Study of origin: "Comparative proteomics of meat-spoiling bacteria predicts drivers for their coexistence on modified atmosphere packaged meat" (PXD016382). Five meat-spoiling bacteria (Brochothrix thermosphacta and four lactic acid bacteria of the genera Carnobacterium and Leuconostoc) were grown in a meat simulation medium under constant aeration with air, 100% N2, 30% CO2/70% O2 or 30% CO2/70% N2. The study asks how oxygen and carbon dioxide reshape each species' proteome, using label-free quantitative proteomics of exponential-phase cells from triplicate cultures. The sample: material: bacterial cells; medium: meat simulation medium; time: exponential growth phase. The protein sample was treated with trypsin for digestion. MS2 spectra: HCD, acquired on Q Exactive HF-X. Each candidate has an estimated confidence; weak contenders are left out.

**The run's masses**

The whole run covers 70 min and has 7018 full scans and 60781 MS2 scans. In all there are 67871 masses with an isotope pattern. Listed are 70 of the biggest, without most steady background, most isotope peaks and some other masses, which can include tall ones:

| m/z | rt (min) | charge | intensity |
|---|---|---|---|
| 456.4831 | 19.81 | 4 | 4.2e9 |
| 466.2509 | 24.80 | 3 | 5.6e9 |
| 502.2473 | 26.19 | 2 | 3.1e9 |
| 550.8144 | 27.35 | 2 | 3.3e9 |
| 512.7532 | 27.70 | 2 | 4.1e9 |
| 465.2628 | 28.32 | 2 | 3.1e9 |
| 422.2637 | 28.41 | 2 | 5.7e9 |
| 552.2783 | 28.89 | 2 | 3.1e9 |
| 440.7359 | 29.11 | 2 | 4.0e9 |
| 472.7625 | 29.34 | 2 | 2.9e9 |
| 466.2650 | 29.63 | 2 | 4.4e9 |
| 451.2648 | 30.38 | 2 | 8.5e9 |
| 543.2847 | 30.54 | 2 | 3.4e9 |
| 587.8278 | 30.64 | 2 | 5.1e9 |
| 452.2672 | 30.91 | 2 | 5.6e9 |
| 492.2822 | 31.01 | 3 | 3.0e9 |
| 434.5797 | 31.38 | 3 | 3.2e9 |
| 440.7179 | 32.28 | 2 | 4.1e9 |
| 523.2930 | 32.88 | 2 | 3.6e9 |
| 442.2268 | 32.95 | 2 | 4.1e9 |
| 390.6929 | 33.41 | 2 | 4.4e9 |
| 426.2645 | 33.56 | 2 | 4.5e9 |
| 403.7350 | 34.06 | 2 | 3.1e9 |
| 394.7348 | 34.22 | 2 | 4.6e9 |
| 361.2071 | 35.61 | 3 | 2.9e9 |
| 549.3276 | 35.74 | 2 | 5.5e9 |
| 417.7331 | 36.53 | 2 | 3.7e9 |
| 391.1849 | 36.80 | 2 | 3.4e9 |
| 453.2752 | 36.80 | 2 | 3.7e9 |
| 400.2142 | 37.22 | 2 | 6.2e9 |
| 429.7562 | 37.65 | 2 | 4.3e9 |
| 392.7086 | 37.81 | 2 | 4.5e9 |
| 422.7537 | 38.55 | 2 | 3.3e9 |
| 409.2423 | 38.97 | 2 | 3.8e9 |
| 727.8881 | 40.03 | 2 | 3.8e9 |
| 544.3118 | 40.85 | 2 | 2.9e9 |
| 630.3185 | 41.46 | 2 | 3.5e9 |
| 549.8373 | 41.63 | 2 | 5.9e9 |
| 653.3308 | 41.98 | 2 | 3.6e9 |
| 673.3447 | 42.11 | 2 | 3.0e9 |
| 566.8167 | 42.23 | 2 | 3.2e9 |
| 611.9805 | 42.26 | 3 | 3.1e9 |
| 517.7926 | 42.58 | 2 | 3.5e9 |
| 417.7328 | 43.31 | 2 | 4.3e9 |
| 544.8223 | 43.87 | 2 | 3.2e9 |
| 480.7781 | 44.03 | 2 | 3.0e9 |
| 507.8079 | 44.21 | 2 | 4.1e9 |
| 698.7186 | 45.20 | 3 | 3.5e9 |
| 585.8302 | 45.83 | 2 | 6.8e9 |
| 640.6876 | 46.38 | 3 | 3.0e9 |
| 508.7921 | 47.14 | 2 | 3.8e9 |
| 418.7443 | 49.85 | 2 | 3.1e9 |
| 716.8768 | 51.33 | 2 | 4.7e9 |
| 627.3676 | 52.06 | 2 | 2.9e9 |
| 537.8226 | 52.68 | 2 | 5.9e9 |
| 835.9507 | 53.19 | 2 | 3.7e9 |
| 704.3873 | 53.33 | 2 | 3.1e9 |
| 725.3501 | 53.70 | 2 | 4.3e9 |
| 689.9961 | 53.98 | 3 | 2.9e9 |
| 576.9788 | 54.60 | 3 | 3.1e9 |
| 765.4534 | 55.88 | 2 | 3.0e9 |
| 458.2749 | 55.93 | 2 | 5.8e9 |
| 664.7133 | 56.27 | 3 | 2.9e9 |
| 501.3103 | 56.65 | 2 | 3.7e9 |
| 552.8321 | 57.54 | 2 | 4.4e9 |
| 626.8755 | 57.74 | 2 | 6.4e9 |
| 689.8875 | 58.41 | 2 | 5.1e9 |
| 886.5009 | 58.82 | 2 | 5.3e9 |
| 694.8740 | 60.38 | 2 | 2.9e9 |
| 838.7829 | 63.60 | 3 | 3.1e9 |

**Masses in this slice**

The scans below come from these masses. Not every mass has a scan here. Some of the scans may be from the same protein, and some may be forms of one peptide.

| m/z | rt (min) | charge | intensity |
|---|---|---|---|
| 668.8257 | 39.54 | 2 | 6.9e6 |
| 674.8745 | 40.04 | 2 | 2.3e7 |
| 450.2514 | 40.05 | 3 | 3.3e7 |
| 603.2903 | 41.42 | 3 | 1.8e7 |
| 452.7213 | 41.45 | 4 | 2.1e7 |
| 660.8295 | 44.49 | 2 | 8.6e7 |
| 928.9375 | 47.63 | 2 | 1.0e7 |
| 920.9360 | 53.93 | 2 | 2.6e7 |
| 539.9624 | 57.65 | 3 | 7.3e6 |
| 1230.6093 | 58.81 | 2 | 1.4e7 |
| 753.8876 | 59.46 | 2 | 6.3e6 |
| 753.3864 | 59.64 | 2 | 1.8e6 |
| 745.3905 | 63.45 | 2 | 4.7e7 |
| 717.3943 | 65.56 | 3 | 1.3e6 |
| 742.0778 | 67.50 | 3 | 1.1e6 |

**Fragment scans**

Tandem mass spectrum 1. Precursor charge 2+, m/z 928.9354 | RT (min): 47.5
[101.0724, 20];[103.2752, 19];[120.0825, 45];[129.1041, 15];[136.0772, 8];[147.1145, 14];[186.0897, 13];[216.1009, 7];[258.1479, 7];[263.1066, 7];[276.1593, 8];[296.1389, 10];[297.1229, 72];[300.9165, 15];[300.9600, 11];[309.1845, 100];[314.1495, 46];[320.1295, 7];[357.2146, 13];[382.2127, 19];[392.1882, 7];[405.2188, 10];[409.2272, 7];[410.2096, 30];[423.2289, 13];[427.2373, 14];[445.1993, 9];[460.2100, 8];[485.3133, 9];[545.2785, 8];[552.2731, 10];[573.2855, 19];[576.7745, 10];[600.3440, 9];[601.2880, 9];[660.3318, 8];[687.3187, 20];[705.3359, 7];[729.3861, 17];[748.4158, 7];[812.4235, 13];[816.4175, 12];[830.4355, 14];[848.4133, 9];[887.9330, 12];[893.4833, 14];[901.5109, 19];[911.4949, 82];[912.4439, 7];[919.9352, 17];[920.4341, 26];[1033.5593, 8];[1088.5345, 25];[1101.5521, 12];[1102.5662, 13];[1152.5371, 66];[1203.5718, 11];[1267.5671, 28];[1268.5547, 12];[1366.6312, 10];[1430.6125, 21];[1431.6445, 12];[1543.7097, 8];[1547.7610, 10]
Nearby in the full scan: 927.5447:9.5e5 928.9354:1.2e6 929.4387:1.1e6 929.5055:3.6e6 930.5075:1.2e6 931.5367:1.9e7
Ranking:
  QGQLYDPDQM(ox)LEFEK [99%]
Peaks accounted for: 101.0724 = a_1, 120.0825 = immonium F, 129.1041 = y_1-H2O, 136.0772 = immonium Y, 147.1145 = y_1, 186.0897 = b_2, 258.1479 = y_2-H2O, 276.1593 = y_2, 296.1389 = b_3-H2O, 297.1229 = b_3-NH3, 314.1495 = b_3, 392.1882 = LYD internal, 405.2188 = y_3-H2O, 409.2272 = b_4-H2O, 410.2096 = b_4-NH3, 423.2289 = y_3, 427.2373 = b_4, 552.2731 = y_4, 576.7745 = y_9++, 687.3187 = b_6-H2O, 919.9352 = p-H2O++, 920.4341 = p-H2O++ M+1, 1088.5345 = y_9-CH4SO, 1152.5371 = y_9, 1203.5718 = y_10-CH4SO, 1267.5671 = y_10, 1366.6312 = y_11-CH4SO, 1543.7097 = y_12

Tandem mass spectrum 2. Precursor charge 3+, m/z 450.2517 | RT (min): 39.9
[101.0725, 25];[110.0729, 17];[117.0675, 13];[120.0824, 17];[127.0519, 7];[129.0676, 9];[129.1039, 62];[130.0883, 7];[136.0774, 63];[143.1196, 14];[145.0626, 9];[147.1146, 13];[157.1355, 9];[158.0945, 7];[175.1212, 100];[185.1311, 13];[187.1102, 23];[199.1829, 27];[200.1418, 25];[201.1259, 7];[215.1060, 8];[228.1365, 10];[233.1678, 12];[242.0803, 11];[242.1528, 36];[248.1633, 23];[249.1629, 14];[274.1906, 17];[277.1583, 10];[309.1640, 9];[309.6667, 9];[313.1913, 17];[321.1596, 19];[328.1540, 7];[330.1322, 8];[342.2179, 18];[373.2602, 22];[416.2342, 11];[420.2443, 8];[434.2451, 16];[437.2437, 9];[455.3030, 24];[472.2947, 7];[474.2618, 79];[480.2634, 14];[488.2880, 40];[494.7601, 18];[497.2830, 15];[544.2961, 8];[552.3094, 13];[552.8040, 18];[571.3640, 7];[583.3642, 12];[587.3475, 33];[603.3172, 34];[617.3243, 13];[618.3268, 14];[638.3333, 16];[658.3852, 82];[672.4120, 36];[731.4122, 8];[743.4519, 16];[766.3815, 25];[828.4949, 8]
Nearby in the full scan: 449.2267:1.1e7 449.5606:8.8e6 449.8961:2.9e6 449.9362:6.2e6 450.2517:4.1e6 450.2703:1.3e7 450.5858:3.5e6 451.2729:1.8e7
Ranking:
  KNVLQYDDVVR [99%]
Peaks accounted for: 101.0725 = immonium Q, 136.0774 = immonium Y, 158.0945 = y_1-NH3, 175.1212 = y_1, 274.1906 = y_2, 330.1322 = DDV internal, 342.2179 = b_3, 373.2602 = y_3, 455.3030 = b_4, 488.2880 = y_4, 583.3642 = b_5, 603.3172 = y_5, 766.3815 = y_6
Probable co-eluting peptide: AGIALPETK (2+), giving 129.0676 = b_2, 147.1146 = y_1, 242.1528 = b_3, 248.1633 = y_2, 313.1913 = b_4, 474.2618 = y_4, 587.3475 = y_5, 658.3852 = y_6, 828.4949 = y_8

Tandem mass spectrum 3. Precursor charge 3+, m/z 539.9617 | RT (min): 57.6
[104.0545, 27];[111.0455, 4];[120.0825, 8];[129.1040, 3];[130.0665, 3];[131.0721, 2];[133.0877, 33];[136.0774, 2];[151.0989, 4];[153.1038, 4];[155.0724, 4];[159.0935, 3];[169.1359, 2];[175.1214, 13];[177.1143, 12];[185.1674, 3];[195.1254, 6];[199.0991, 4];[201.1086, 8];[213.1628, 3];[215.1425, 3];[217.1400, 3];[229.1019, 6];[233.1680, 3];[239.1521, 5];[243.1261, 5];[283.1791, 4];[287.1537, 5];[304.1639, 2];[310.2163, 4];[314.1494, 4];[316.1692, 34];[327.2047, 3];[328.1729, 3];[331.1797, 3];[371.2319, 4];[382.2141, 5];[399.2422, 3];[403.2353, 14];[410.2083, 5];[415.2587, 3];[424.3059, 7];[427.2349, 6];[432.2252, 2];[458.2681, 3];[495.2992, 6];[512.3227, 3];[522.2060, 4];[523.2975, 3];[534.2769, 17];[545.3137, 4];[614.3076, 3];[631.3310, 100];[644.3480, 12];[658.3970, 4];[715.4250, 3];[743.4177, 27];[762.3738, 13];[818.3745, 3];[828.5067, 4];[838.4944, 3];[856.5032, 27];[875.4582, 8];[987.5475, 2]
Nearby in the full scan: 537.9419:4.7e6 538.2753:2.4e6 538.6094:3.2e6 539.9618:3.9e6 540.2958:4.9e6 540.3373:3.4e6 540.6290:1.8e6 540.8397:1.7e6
Ranking:
  KSLEWVLMPMVER [99%]
Peaks accounted for: 104.0545 = immonium M, 159.0935 = immonium W, 175.1214 = y_1, 185.1674 = VL-CO internal, 201.1086 = MP-CO internal, 213.1628 = VL internal, 229.1019 = MP internal, 304.1639 = y_2, 316.1692 = y_5++, 328.1729 = PMV internal, 399.2422 = WVL internal, 403.2353 = y_3, 458.2681 = b_4, 534.2769 = y_4, 614.3076 = y_5-NH3, 631.3310 = y_5, 644.3480 = b_5, 715.4250 = a_6, 743.4177 = b_6, 762.3738 = y_6, 828.5067 = a_7, 838.4944 = b_7-H2O, 856.5032 = b_7, 875.4582 = y_7, 987.5475 = b_8

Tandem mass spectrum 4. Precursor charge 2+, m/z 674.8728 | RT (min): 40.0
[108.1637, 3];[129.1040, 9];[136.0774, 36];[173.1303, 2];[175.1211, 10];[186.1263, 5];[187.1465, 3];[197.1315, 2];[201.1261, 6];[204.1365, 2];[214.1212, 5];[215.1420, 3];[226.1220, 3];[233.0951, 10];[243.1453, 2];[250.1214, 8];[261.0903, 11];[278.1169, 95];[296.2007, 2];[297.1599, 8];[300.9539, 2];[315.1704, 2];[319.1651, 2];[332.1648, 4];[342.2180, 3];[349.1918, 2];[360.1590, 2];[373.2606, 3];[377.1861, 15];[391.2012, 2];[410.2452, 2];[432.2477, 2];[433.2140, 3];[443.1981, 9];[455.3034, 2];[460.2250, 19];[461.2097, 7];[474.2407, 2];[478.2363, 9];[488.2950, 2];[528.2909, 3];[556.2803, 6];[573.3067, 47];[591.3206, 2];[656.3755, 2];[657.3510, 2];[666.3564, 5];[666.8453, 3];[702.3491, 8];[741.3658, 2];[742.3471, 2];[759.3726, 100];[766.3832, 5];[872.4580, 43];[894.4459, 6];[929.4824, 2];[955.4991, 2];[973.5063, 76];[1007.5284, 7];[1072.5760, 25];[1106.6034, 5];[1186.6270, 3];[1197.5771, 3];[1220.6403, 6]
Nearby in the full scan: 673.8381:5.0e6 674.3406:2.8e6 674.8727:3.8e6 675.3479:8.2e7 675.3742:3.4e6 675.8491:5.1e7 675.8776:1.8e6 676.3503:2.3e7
Same neutral mass as scan 2, at another charge and at about the same time. Shared peaks include that scan's b_3, b_4, y_1, y_3 and y_6.
Ranking:
  KNVLQYDDVVR [90%]
Peaks accounted for: 136.0774 = immonium Y, 175.1211 = y_1, 226.1220 = b_2-NH3, 243.1453 = b_2, 342.2180 = b_3, 373.2606 = y_3, 455.3034 = b_4, 666.3564 = p-NH3++, 766.3832 = y_6, 894.4459 = y_7, 1007.5284 = y_8, 1106.6034 = y_9, 1220.6403 = y_10
Probable co-eluting peptide: YNVTIGEPTAER (2+), giving 278.1169 = b_2, 377.1861 = b_3, 478.2363 = b_4, 573.3067 = y_5, 591.3206 = b_5, 702.3491 = y_6, 759.3726 = y_7, 872.4580 = y_8, 973.5063 = y_9, 1072.5760 = y_10, 1186.6270 = y_11

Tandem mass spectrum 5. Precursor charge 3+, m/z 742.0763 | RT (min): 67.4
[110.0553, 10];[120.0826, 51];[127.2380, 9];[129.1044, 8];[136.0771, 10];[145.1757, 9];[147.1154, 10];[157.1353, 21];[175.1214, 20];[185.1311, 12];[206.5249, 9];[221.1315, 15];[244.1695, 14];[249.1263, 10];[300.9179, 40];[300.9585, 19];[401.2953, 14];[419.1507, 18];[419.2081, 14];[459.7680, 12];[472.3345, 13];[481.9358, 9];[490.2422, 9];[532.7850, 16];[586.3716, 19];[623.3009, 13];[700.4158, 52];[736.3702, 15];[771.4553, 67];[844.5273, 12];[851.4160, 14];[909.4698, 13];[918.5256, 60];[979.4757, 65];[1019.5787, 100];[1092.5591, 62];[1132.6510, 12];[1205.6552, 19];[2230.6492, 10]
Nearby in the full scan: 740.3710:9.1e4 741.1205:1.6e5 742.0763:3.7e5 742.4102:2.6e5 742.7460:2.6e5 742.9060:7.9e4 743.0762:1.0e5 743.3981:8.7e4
Ranking:
  AIDWHLDQIITFANNALIR [99%]
Peaks accounted for: 120.0826 = immonium F, 157.1353 = a_2, 175.1214 = y_1, 185.1311 = b_2, 221.1315 = TF-CO internal, 249.1263 = TF internal, 401.2953 = y_3, 459.7680 = y_8++, 472.3345 = y_4, 490.2422 = b_8++, 586.3716 = y_5, 623.3009 = b_5, 700.4158 = y_6, 771.4553 = y_7, 851.4160 = b_7, 918.5256 = y_8, 979.4757 = b_8, 1019.5787 = y_9, 1092.5591 = b_9, 1132.6510 = y_10, 1205.6552 = b_10

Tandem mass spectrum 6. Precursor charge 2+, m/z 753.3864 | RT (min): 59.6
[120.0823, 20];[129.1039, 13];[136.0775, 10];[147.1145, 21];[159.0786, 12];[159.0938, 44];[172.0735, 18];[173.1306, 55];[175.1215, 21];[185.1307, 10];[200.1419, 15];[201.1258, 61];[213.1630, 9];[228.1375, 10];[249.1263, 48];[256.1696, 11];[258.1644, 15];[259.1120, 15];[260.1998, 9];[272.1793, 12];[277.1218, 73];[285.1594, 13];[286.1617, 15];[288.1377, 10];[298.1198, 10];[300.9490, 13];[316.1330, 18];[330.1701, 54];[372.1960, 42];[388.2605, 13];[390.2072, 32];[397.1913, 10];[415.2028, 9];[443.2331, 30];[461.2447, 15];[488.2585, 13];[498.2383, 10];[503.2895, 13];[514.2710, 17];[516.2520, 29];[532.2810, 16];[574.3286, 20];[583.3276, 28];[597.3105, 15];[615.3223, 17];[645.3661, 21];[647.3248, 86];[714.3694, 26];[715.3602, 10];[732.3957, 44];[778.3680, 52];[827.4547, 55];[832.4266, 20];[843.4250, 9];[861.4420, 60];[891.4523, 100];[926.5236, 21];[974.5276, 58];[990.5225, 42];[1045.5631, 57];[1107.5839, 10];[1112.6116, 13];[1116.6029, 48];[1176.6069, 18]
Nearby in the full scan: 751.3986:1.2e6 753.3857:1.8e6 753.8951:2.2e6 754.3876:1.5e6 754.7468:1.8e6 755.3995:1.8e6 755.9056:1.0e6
Ranking:
  SLEWVLMPM(ox)VER [99%]
Peaks accounted for: 159.0938 = immonium W, 173.1306 = a_2, 175.1215 = y_1, 201.1258 = b_2, 330.1701 = b_3, 397.1913 = EWV-H2O internal, 415.2028 = EWV internal, 488.2585 = a_4, 498.2383 = b_4-H2O, 516.2520 = b_4, 583.3276 = y_5-CH4SO, 597.3105 = b_5-H2O, 615.3223 = b_5, 647.3248 = y_5, 714.3694 = y_6-CH4SO, 778.3680 = y_6, 827.4547 = y_7-CH4SO, 891.4523 = y_7, 926.5236 = y_8-CH4SO, 990.5225 = y_8, 1112.6116 = y_9-CH4SO, 1176.6069 = y_9

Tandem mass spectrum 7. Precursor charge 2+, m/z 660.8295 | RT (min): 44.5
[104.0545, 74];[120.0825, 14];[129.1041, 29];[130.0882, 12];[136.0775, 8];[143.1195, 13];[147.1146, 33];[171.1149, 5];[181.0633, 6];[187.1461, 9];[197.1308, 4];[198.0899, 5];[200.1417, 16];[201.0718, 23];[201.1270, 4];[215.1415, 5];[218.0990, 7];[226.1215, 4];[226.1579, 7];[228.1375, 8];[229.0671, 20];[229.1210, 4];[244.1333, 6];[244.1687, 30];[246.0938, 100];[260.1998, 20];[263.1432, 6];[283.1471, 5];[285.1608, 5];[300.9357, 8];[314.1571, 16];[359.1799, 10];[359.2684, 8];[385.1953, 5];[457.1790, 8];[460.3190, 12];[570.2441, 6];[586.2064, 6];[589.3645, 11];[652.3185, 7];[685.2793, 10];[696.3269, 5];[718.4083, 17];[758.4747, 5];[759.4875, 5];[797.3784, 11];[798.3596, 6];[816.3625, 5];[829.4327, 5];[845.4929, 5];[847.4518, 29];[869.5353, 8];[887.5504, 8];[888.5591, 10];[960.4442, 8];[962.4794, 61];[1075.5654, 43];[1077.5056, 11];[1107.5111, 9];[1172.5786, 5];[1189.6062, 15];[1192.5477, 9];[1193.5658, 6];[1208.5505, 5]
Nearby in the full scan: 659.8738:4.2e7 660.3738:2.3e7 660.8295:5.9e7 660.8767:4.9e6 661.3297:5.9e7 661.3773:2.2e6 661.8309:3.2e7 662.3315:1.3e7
Ranking:
  MNLDEEETVIK [99%]
Peaks accounted for: 104.0545 = immonium M, 129.1041 = y_1-H2O, 130.0882 = y_1-NH3, 147.1146 = y_1, 200.1417 = NL-CO internal, 201.1270 = TV internal, 218.0990 = a_2, 228.1375 = NL internal, 229.0671 = b_2-NH3, 229.1210 = LD internal, 246.0938 = b_2, 260.1998 = y_2, 359.1799 = b_3, 359.2684 = y_3, 457.1790 = b_4-NH3, 460.3190 = y_4, 589.3645 = y_5, 652.3185 = p-NH3++, 718.4083 = y_6, 829.4327 = y_7-H2O, 847.4518 = y_7, 962.4794 = y_8, 1075.5654 = y_9, 1172.5786 = y_10-NH3, 1189.6062 = y_10

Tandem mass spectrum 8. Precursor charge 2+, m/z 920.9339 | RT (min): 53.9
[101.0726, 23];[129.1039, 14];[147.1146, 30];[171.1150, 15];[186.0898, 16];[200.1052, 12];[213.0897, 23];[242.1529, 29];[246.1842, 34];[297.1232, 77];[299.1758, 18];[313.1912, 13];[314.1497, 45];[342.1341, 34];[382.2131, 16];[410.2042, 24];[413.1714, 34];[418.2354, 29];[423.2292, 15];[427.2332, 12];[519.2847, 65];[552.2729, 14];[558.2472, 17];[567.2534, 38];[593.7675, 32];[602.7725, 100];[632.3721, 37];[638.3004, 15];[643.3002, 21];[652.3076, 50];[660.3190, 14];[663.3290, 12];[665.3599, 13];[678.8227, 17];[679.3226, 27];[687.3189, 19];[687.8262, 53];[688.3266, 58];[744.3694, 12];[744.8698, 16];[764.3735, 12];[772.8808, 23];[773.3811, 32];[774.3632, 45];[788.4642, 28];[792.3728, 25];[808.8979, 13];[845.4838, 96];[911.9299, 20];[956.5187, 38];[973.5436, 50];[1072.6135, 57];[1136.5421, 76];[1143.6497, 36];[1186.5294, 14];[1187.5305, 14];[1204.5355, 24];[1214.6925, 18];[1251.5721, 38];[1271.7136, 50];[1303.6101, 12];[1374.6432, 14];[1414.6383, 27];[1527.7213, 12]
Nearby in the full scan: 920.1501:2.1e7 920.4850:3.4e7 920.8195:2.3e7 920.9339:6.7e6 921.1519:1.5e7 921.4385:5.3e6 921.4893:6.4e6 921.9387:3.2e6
Compared with scan 1, this peptide measures about 16.00 Da lighter. Shared peaks include that scan's b_2, b_3, b_4, y_1, y_3 and y_4. Moved by the same mass: scan 1's y_9 to 1136.5421, y_10 to 1251.5721, y_12 to 1527.7213.
Ranking:
  QGQLYDPDQMLEFEK [99%]
Peaks accounted for: 101.0726 = a_1, 129.1039 = y_1-H2O, 147.1146 = y_1, 186.0898 = b_2, 297.1232 = b_3-NH3, 299.1758 = GQL internal, 314.1497 = b_3, 410.2042 = b_4-NH3, 423.2292 = y_3, 427.2332 = b_4, 552.2729 = y_4, 665.3599 = y_5, 687.3189 = b_6-H2O, 911.9299 = p-H2O++, 1136.5421 = y_9, 1251.5721 = y_10, 1414.6383 = y_11, 1527.7213 = y_12

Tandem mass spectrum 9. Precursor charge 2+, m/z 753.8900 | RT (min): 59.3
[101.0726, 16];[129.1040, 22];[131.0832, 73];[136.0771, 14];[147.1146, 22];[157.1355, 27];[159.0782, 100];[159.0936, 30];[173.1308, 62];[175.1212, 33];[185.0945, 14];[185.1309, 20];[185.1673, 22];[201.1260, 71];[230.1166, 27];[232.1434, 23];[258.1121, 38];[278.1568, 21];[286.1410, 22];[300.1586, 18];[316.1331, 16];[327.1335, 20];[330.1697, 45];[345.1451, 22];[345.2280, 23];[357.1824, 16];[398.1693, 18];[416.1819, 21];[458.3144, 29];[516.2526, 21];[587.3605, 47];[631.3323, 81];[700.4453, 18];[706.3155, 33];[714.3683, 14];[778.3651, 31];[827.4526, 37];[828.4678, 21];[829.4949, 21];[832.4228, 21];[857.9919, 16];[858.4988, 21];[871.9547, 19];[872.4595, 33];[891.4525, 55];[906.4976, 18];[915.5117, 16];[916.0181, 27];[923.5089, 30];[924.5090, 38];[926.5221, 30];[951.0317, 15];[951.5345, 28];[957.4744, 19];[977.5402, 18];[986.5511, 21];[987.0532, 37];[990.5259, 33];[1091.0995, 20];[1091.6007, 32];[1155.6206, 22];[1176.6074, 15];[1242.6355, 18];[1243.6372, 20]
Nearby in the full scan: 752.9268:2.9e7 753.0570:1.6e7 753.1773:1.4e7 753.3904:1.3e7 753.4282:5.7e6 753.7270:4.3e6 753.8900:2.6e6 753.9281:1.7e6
Ranking:
  SLEWVLM(ox)PMVER selected as M+1 [99%]
Peaks accounted for: 159.0936 = immonium W, 173.1308 = a_2, 175.1212 = y_1, 201.1260 = b_2, 330.1697 = b_3, 516.2526 = b_4, 631.3323 = y_5, 714.3683 = y_6-CH4SO, 778.3651 = y_6, 827.4526 = y_7-CH4SO, 891.4525 = y_7, 926.5221 = y_8-CH4SO, 990.5259 = y_8, 1176.6074 = y_9

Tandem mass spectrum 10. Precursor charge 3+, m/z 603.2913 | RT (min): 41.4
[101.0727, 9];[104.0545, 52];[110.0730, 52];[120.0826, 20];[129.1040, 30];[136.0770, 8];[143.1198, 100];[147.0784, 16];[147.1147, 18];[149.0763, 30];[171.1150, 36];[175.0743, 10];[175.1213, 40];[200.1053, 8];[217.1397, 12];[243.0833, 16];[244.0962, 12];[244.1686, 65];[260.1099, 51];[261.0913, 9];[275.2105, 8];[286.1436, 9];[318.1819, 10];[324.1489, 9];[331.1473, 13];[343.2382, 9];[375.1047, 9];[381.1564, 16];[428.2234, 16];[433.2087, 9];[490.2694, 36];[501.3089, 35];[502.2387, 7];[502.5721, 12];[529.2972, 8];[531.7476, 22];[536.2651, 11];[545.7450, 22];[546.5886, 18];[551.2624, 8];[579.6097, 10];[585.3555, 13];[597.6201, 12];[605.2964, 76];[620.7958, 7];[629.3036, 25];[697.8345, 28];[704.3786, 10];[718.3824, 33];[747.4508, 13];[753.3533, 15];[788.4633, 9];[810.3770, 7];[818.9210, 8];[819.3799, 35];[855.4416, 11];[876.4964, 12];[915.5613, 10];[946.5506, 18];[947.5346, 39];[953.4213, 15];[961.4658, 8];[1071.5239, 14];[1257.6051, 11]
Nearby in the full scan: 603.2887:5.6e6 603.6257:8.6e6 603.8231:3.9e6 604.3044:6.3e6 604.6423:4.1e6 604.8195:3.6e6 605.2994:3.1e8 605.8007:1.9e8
Ranking:
  AVDQHWTDHIDSLDR [99%]
Peaks accounted for: 101.0727 = immonium Q, 110.0730 = immonium H, 143.1198 = a_2, 171.1150 = b_2, 175.1213 = y_1, 244.0962 = DQ internal, 286.1436 = b_3, 324.1489 = HW internal, 381.1564 = DQH internal, 428.2234 = y_7++, 490.2694 = y_4, 536.2651 = y_9++, 545.7450 = b_9++, 546.5886 = y_13+++, 551.2624 = b_5, 579.6097 = y_14+++, 597.6201 = p-NH3+++, 605.2964 = y_5, 620.7958 = y_10-NH3++, 629.3036 = y_10++, 697.8345 = y_11++, 718.3824 = y_6, 753.3533 = y_12-NH3++, 810.3770 = y_13-H2O++, 819.3799 = y_13++, 855.4416 = y_7, 953.4213 = b_8, 1071.5239 = y_9, 1257.6051 = y_10

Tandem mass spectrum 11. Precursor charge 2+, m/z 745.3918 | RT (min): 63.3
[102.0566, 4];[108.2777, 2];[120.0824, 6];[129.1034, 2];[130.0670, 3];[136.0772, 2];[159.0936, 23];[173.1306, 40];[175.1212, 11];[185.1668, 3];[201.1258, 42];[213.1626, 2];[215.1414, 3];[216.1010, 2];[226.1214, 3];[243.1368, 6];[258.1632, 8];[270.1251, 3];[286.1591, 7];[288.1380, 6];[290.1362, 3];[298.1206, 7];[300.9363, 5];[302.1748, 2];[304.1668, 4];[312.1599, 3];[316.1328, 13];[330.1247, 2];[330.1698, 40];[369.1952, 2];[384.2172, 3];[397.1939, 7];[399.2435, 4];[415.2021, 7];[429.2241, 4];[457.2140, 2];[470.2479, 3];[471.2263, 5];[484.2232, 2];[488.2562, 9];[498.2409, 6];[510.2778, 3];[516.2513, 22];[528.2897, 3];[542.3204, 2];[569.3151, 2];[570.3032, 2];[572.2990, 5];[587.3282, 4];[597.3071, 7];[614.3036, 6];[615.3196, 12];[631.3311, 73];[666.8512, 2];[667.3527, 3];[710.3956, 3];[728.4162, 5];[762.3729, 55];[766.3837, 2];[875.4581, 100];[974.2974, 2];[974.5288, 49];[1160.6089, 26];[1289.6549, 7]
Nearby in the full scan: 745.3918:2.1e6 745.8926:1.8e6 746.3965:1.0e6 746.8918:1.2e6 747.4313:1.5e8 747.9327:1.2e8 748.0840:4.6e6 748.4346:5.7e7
Relative to scan 6, this peptide measures about 15.99 Da lighter. Recurring here: scan 6's b_2, b_3, b_4, b_5 and y_1. Moved by the same mass: that scan's y_5 to 631.3311, y_6 to 762.3729, y_7 to 875.4581, y_8 to 974.5288, y_9 to 1160.6089.
Ranking:
  SLEWVLMPMVER [99%]
Peaks accounted for: 102.0566 = immonium E, 159.0936 = immonium W, 173.1306 = a_2, 175.1212 = y_1, 185.1668 = VL-CO internal, 201.1258 = b_2, 213.1626 = VL internal, 215.1414 = LE-CO internal, 243.1368 = LE internal, 258.1632 = WV-CO internal, 286.1591 = WV internal, 288.1380 = EW-CO internal, 298.1206 = EW-H2O internal, 302.1748 = a_3, 304.1668 = y_2, 312.1599 = b_3-H2O, 316.1328 = EW internal, 330.1698 = b_3, 397.1939 = EWV-H2O internal, 399.2435 = WVL internal, 415.2021 = EWV internal, 429.2241 = y_7-H2O++, 457.2140 = PMVE internal, 488.2562 = a_4, 498.2409 = b_4-H2O, 516.2513 = b_4, 528.2897 = LEWV internal, 572.2990 = y_9-NH3++, 587.3282 = a_5, 597.3071 = b_5-H2O, 614.3036 = y_5-NH3, 615.3196 = b_5, 631.3311 = y_5, 710.3956 = b_6-H2O, 762.3729 = y_6, 875.4581 = y_7, 974.5288 = y_8, 1160.6089 = y_9, 1289.6549 = y_10

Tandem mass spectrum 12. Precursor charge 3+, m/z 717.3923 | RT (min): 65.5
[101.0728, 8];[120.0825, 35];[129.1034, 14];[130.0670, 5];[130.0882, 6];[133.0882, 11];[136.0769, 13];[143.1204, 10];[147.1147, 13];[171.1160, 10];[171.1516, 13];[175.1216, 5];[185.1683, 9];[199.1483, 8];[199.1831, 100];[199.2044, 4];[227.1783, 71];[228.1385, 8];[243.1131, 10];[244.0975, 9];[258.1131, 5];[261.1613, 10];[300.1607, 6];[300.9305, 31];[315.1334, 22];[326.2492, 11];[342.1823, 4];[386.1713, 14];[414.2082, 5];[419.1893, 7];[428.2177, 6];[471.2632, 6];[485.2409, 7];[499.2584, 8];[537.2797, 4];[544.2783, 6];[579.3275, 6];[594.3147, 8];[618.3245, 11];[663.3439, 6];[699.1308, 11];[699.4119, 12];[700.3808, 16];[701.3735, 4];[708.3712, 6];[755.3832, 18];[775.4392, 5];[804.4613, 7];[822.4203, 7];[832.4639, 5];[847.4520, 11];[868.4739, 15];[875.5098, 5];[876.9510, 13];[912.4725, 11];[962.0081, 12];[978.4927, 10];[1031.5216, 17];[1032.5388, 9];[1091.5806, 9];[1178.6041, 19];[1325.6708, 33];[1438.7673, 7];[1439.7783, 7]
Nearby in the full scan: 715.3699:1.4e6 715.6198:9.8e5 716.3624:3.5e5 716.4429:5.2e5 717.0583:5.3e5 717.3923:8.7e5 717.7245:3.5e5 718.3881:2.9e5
Ranking: unknown

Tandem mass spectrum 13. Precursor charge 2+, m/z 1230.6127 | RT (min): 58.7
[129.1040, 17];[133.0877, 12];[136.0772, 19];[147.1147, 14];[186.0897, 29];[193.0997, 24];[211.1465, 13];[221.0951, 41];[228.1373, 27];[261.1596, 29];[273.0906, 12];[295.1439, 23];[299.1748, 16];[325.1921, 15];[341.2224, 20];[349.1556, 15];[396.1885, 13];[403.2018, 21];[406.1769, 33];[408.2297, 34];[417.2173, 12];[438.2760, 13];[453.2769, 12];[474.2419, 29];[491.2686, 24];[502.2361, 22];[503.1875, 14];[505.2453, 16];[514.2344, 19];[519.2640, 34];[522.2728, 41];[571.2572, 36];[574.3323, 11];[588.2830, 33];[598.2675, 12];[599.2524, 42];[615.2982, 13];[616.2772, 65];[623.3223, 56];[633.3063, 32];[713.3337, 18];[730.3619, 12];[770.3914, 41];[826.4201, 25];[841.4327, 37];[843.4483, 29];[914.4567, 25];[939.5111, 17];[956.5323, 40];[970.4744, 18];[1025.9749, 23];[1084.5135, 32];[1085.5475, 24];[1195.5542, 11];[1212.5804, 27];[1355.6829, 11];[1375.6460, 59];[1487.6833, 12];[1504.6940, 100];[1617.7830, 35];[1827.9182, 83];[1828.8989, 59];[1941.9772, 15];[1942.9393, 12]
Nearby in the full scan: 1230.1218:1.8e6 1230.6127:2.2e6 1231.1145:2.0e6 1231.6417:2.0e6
Ranking:
  GYGQLNPLIEYQNEAFTNFNK [99%]
Peaks accounted for: 129.1040 = y_1-H2O, 136.0772 = immonium Y, 147.1147 = y_1, 186.0897 = GQ internal, 193.0997 = a_2, 211.1465 = PL internal, 221.0951 = b_2, 228.1373 = LN internal, 261.1596 = y_2, 299.1748 = GQL internal, 325.1921 = LNP internal, 349.1556 = YGQ internal, 406.1769 = b_4, 408.2297 = y_3, 438.2760 = LNPL internal, 453.2769 = PLIE internal, 491.2686 = a_5, 502.2361 = b_5-NH3, 505.2453 = y_4-NH3, 519.2640 = b_5, 522.2728 = y_4, 615.2982 = b_6-H2O, 616.2772 = b_6-NH3, 623.3223 = y_5, 633.3063 = b_6, 713.3337 = b_7-NH3, 730.3619 = b_7, 770.3914 = y_6, 826.4201 = b_8-NH3, 841.4327 = y_7, 843.4483 = b_8, 914.4567 = y_15++, 939.5111 = b_9-NH3, 956.5323 = b_9, 970.4744 = y_8, 1084.5135 = y_9, 1195.5542 = y_10-NH3, 1212.5804 = y_10, 1375.6460 = y_11, 1504.6940 = y_12, 1617.7830 = y_13, 1827.9182 = y_15, 1941.9772 = y_16

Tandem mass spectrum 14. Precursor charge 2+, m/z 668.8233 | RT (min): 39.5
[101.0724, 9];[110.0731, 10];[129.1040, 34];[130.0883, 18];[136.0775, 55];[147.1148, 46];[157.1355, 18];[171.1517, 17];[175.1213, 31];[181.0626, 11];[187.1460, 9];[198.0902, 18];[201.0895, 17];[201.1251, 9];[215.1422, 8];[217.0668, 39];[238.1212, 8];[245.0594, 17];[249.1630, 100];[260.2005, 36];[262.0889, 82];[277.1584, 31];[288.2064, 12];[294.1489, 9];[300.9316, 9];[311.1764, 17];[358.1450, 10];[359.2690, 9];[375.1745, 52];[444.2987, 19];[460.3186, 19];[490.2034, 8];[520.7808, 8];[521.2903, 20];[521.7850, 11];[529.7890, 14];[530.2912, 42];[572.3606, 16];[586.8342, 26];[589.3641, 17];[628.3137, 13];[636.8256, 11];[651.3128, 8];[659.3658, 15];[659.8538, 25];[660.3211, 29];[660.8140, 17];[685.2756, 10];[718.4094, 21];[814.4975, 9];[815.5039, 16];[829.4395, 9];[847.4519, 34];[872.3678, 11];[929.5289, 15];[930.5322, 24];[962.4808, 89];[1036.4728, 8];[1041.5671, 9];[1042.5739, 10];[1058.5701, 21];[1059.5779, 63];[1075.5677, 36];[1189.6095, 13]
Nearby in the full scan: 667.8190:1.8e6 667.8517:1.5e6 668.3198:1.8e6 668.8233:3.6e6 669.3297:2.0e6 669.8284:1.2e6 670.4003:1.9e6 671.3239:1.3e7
Relative to scan 7, the neutral mass is about 15.99 Da heavier. The peaks in common include scan 7's y_3, y_4, y_5, y_6, y_7, y_8, y_9 and y_10. Shifted by that mass: that scan's b_2 to 262.0889, b_3 to 375.1745.
Ranking:
  M(ox)NLDEEETVIK [90%]
Peaks accounted for: 129.1040 = y_1-H2O, 130.0883 = y_1-NH3, 147.1148 = y_1, 198.0902 = b_2-CH4SO, 245.0594 = b_2-NH3, 260.2005 = y_2, 262.0889 = b_2, 311.1764 = b_3-CH4SO, 358.1450 = b_3-NH3, 359.2690 = y_3, 375.1745 = b_3, 460.3186 = y_4, 490.2034 = b_4, 589.3641 = y_5, 636.8256 = p-CH4SO++, 718.4094 = y_6, 829.4395 = y_7-H2O, 847.4519 = y_7, 962.4808 = y_8, 1075.5677 = y_9, 1189.6095 = y_10

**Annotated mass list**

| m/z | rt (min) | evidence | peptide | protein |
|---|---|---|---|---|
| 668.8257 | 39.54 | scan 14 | M(ox)NLDEEETVIK | secA |
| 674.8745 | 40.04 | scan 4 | KNVLQYDDVVR | secA |
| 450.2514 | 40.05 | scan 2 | KNVLQYDDVVR | secA |
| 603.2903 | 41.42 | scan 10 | AVDQHWTDHIDSLDR | secA |
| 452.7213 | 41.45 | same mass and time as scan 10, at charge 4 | AVDQHWTDHIDSLDR | secA |
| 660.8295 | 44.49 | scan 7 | MNLDEEETVIK | secA |
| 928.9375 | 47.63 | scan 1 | QGQLYDPDQM(ox)LEFEK | secA |
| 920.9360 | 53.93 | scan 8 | QGQLYDPDQMLEFEK | secA |
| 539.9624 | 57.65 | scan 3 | KSLEWVLMPMVER | secA |
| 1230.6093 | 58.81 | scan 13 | GYGQLNPLIEYQNEAFTNFNK | secA |
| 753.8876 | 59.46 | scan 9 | SLEWVLM(ox)PMVER selected as M+1 | secA |
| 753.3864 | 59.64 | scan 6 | SLEWVLMPM(ox)VER | secA |
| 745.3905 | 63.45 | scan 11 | SLEWVLMPMVER | secA |
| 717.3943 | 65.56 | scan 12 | unlabelled | - |
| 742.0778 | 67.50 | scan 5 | AIDWHLDQIITFANNALIR | secA |

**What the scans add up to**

- Scans 1, 2, 3, 4, 5, 6, 7, 8, 9, 10, 11, 13 and 14: 8 peptides of Protein translocase subunit SecA (secA, A0AB35G0V7). These scans cover residues 577-587, 611-621, 639-651, 666-684, 717-731, 737-751 and 760-780 of its 804 residues.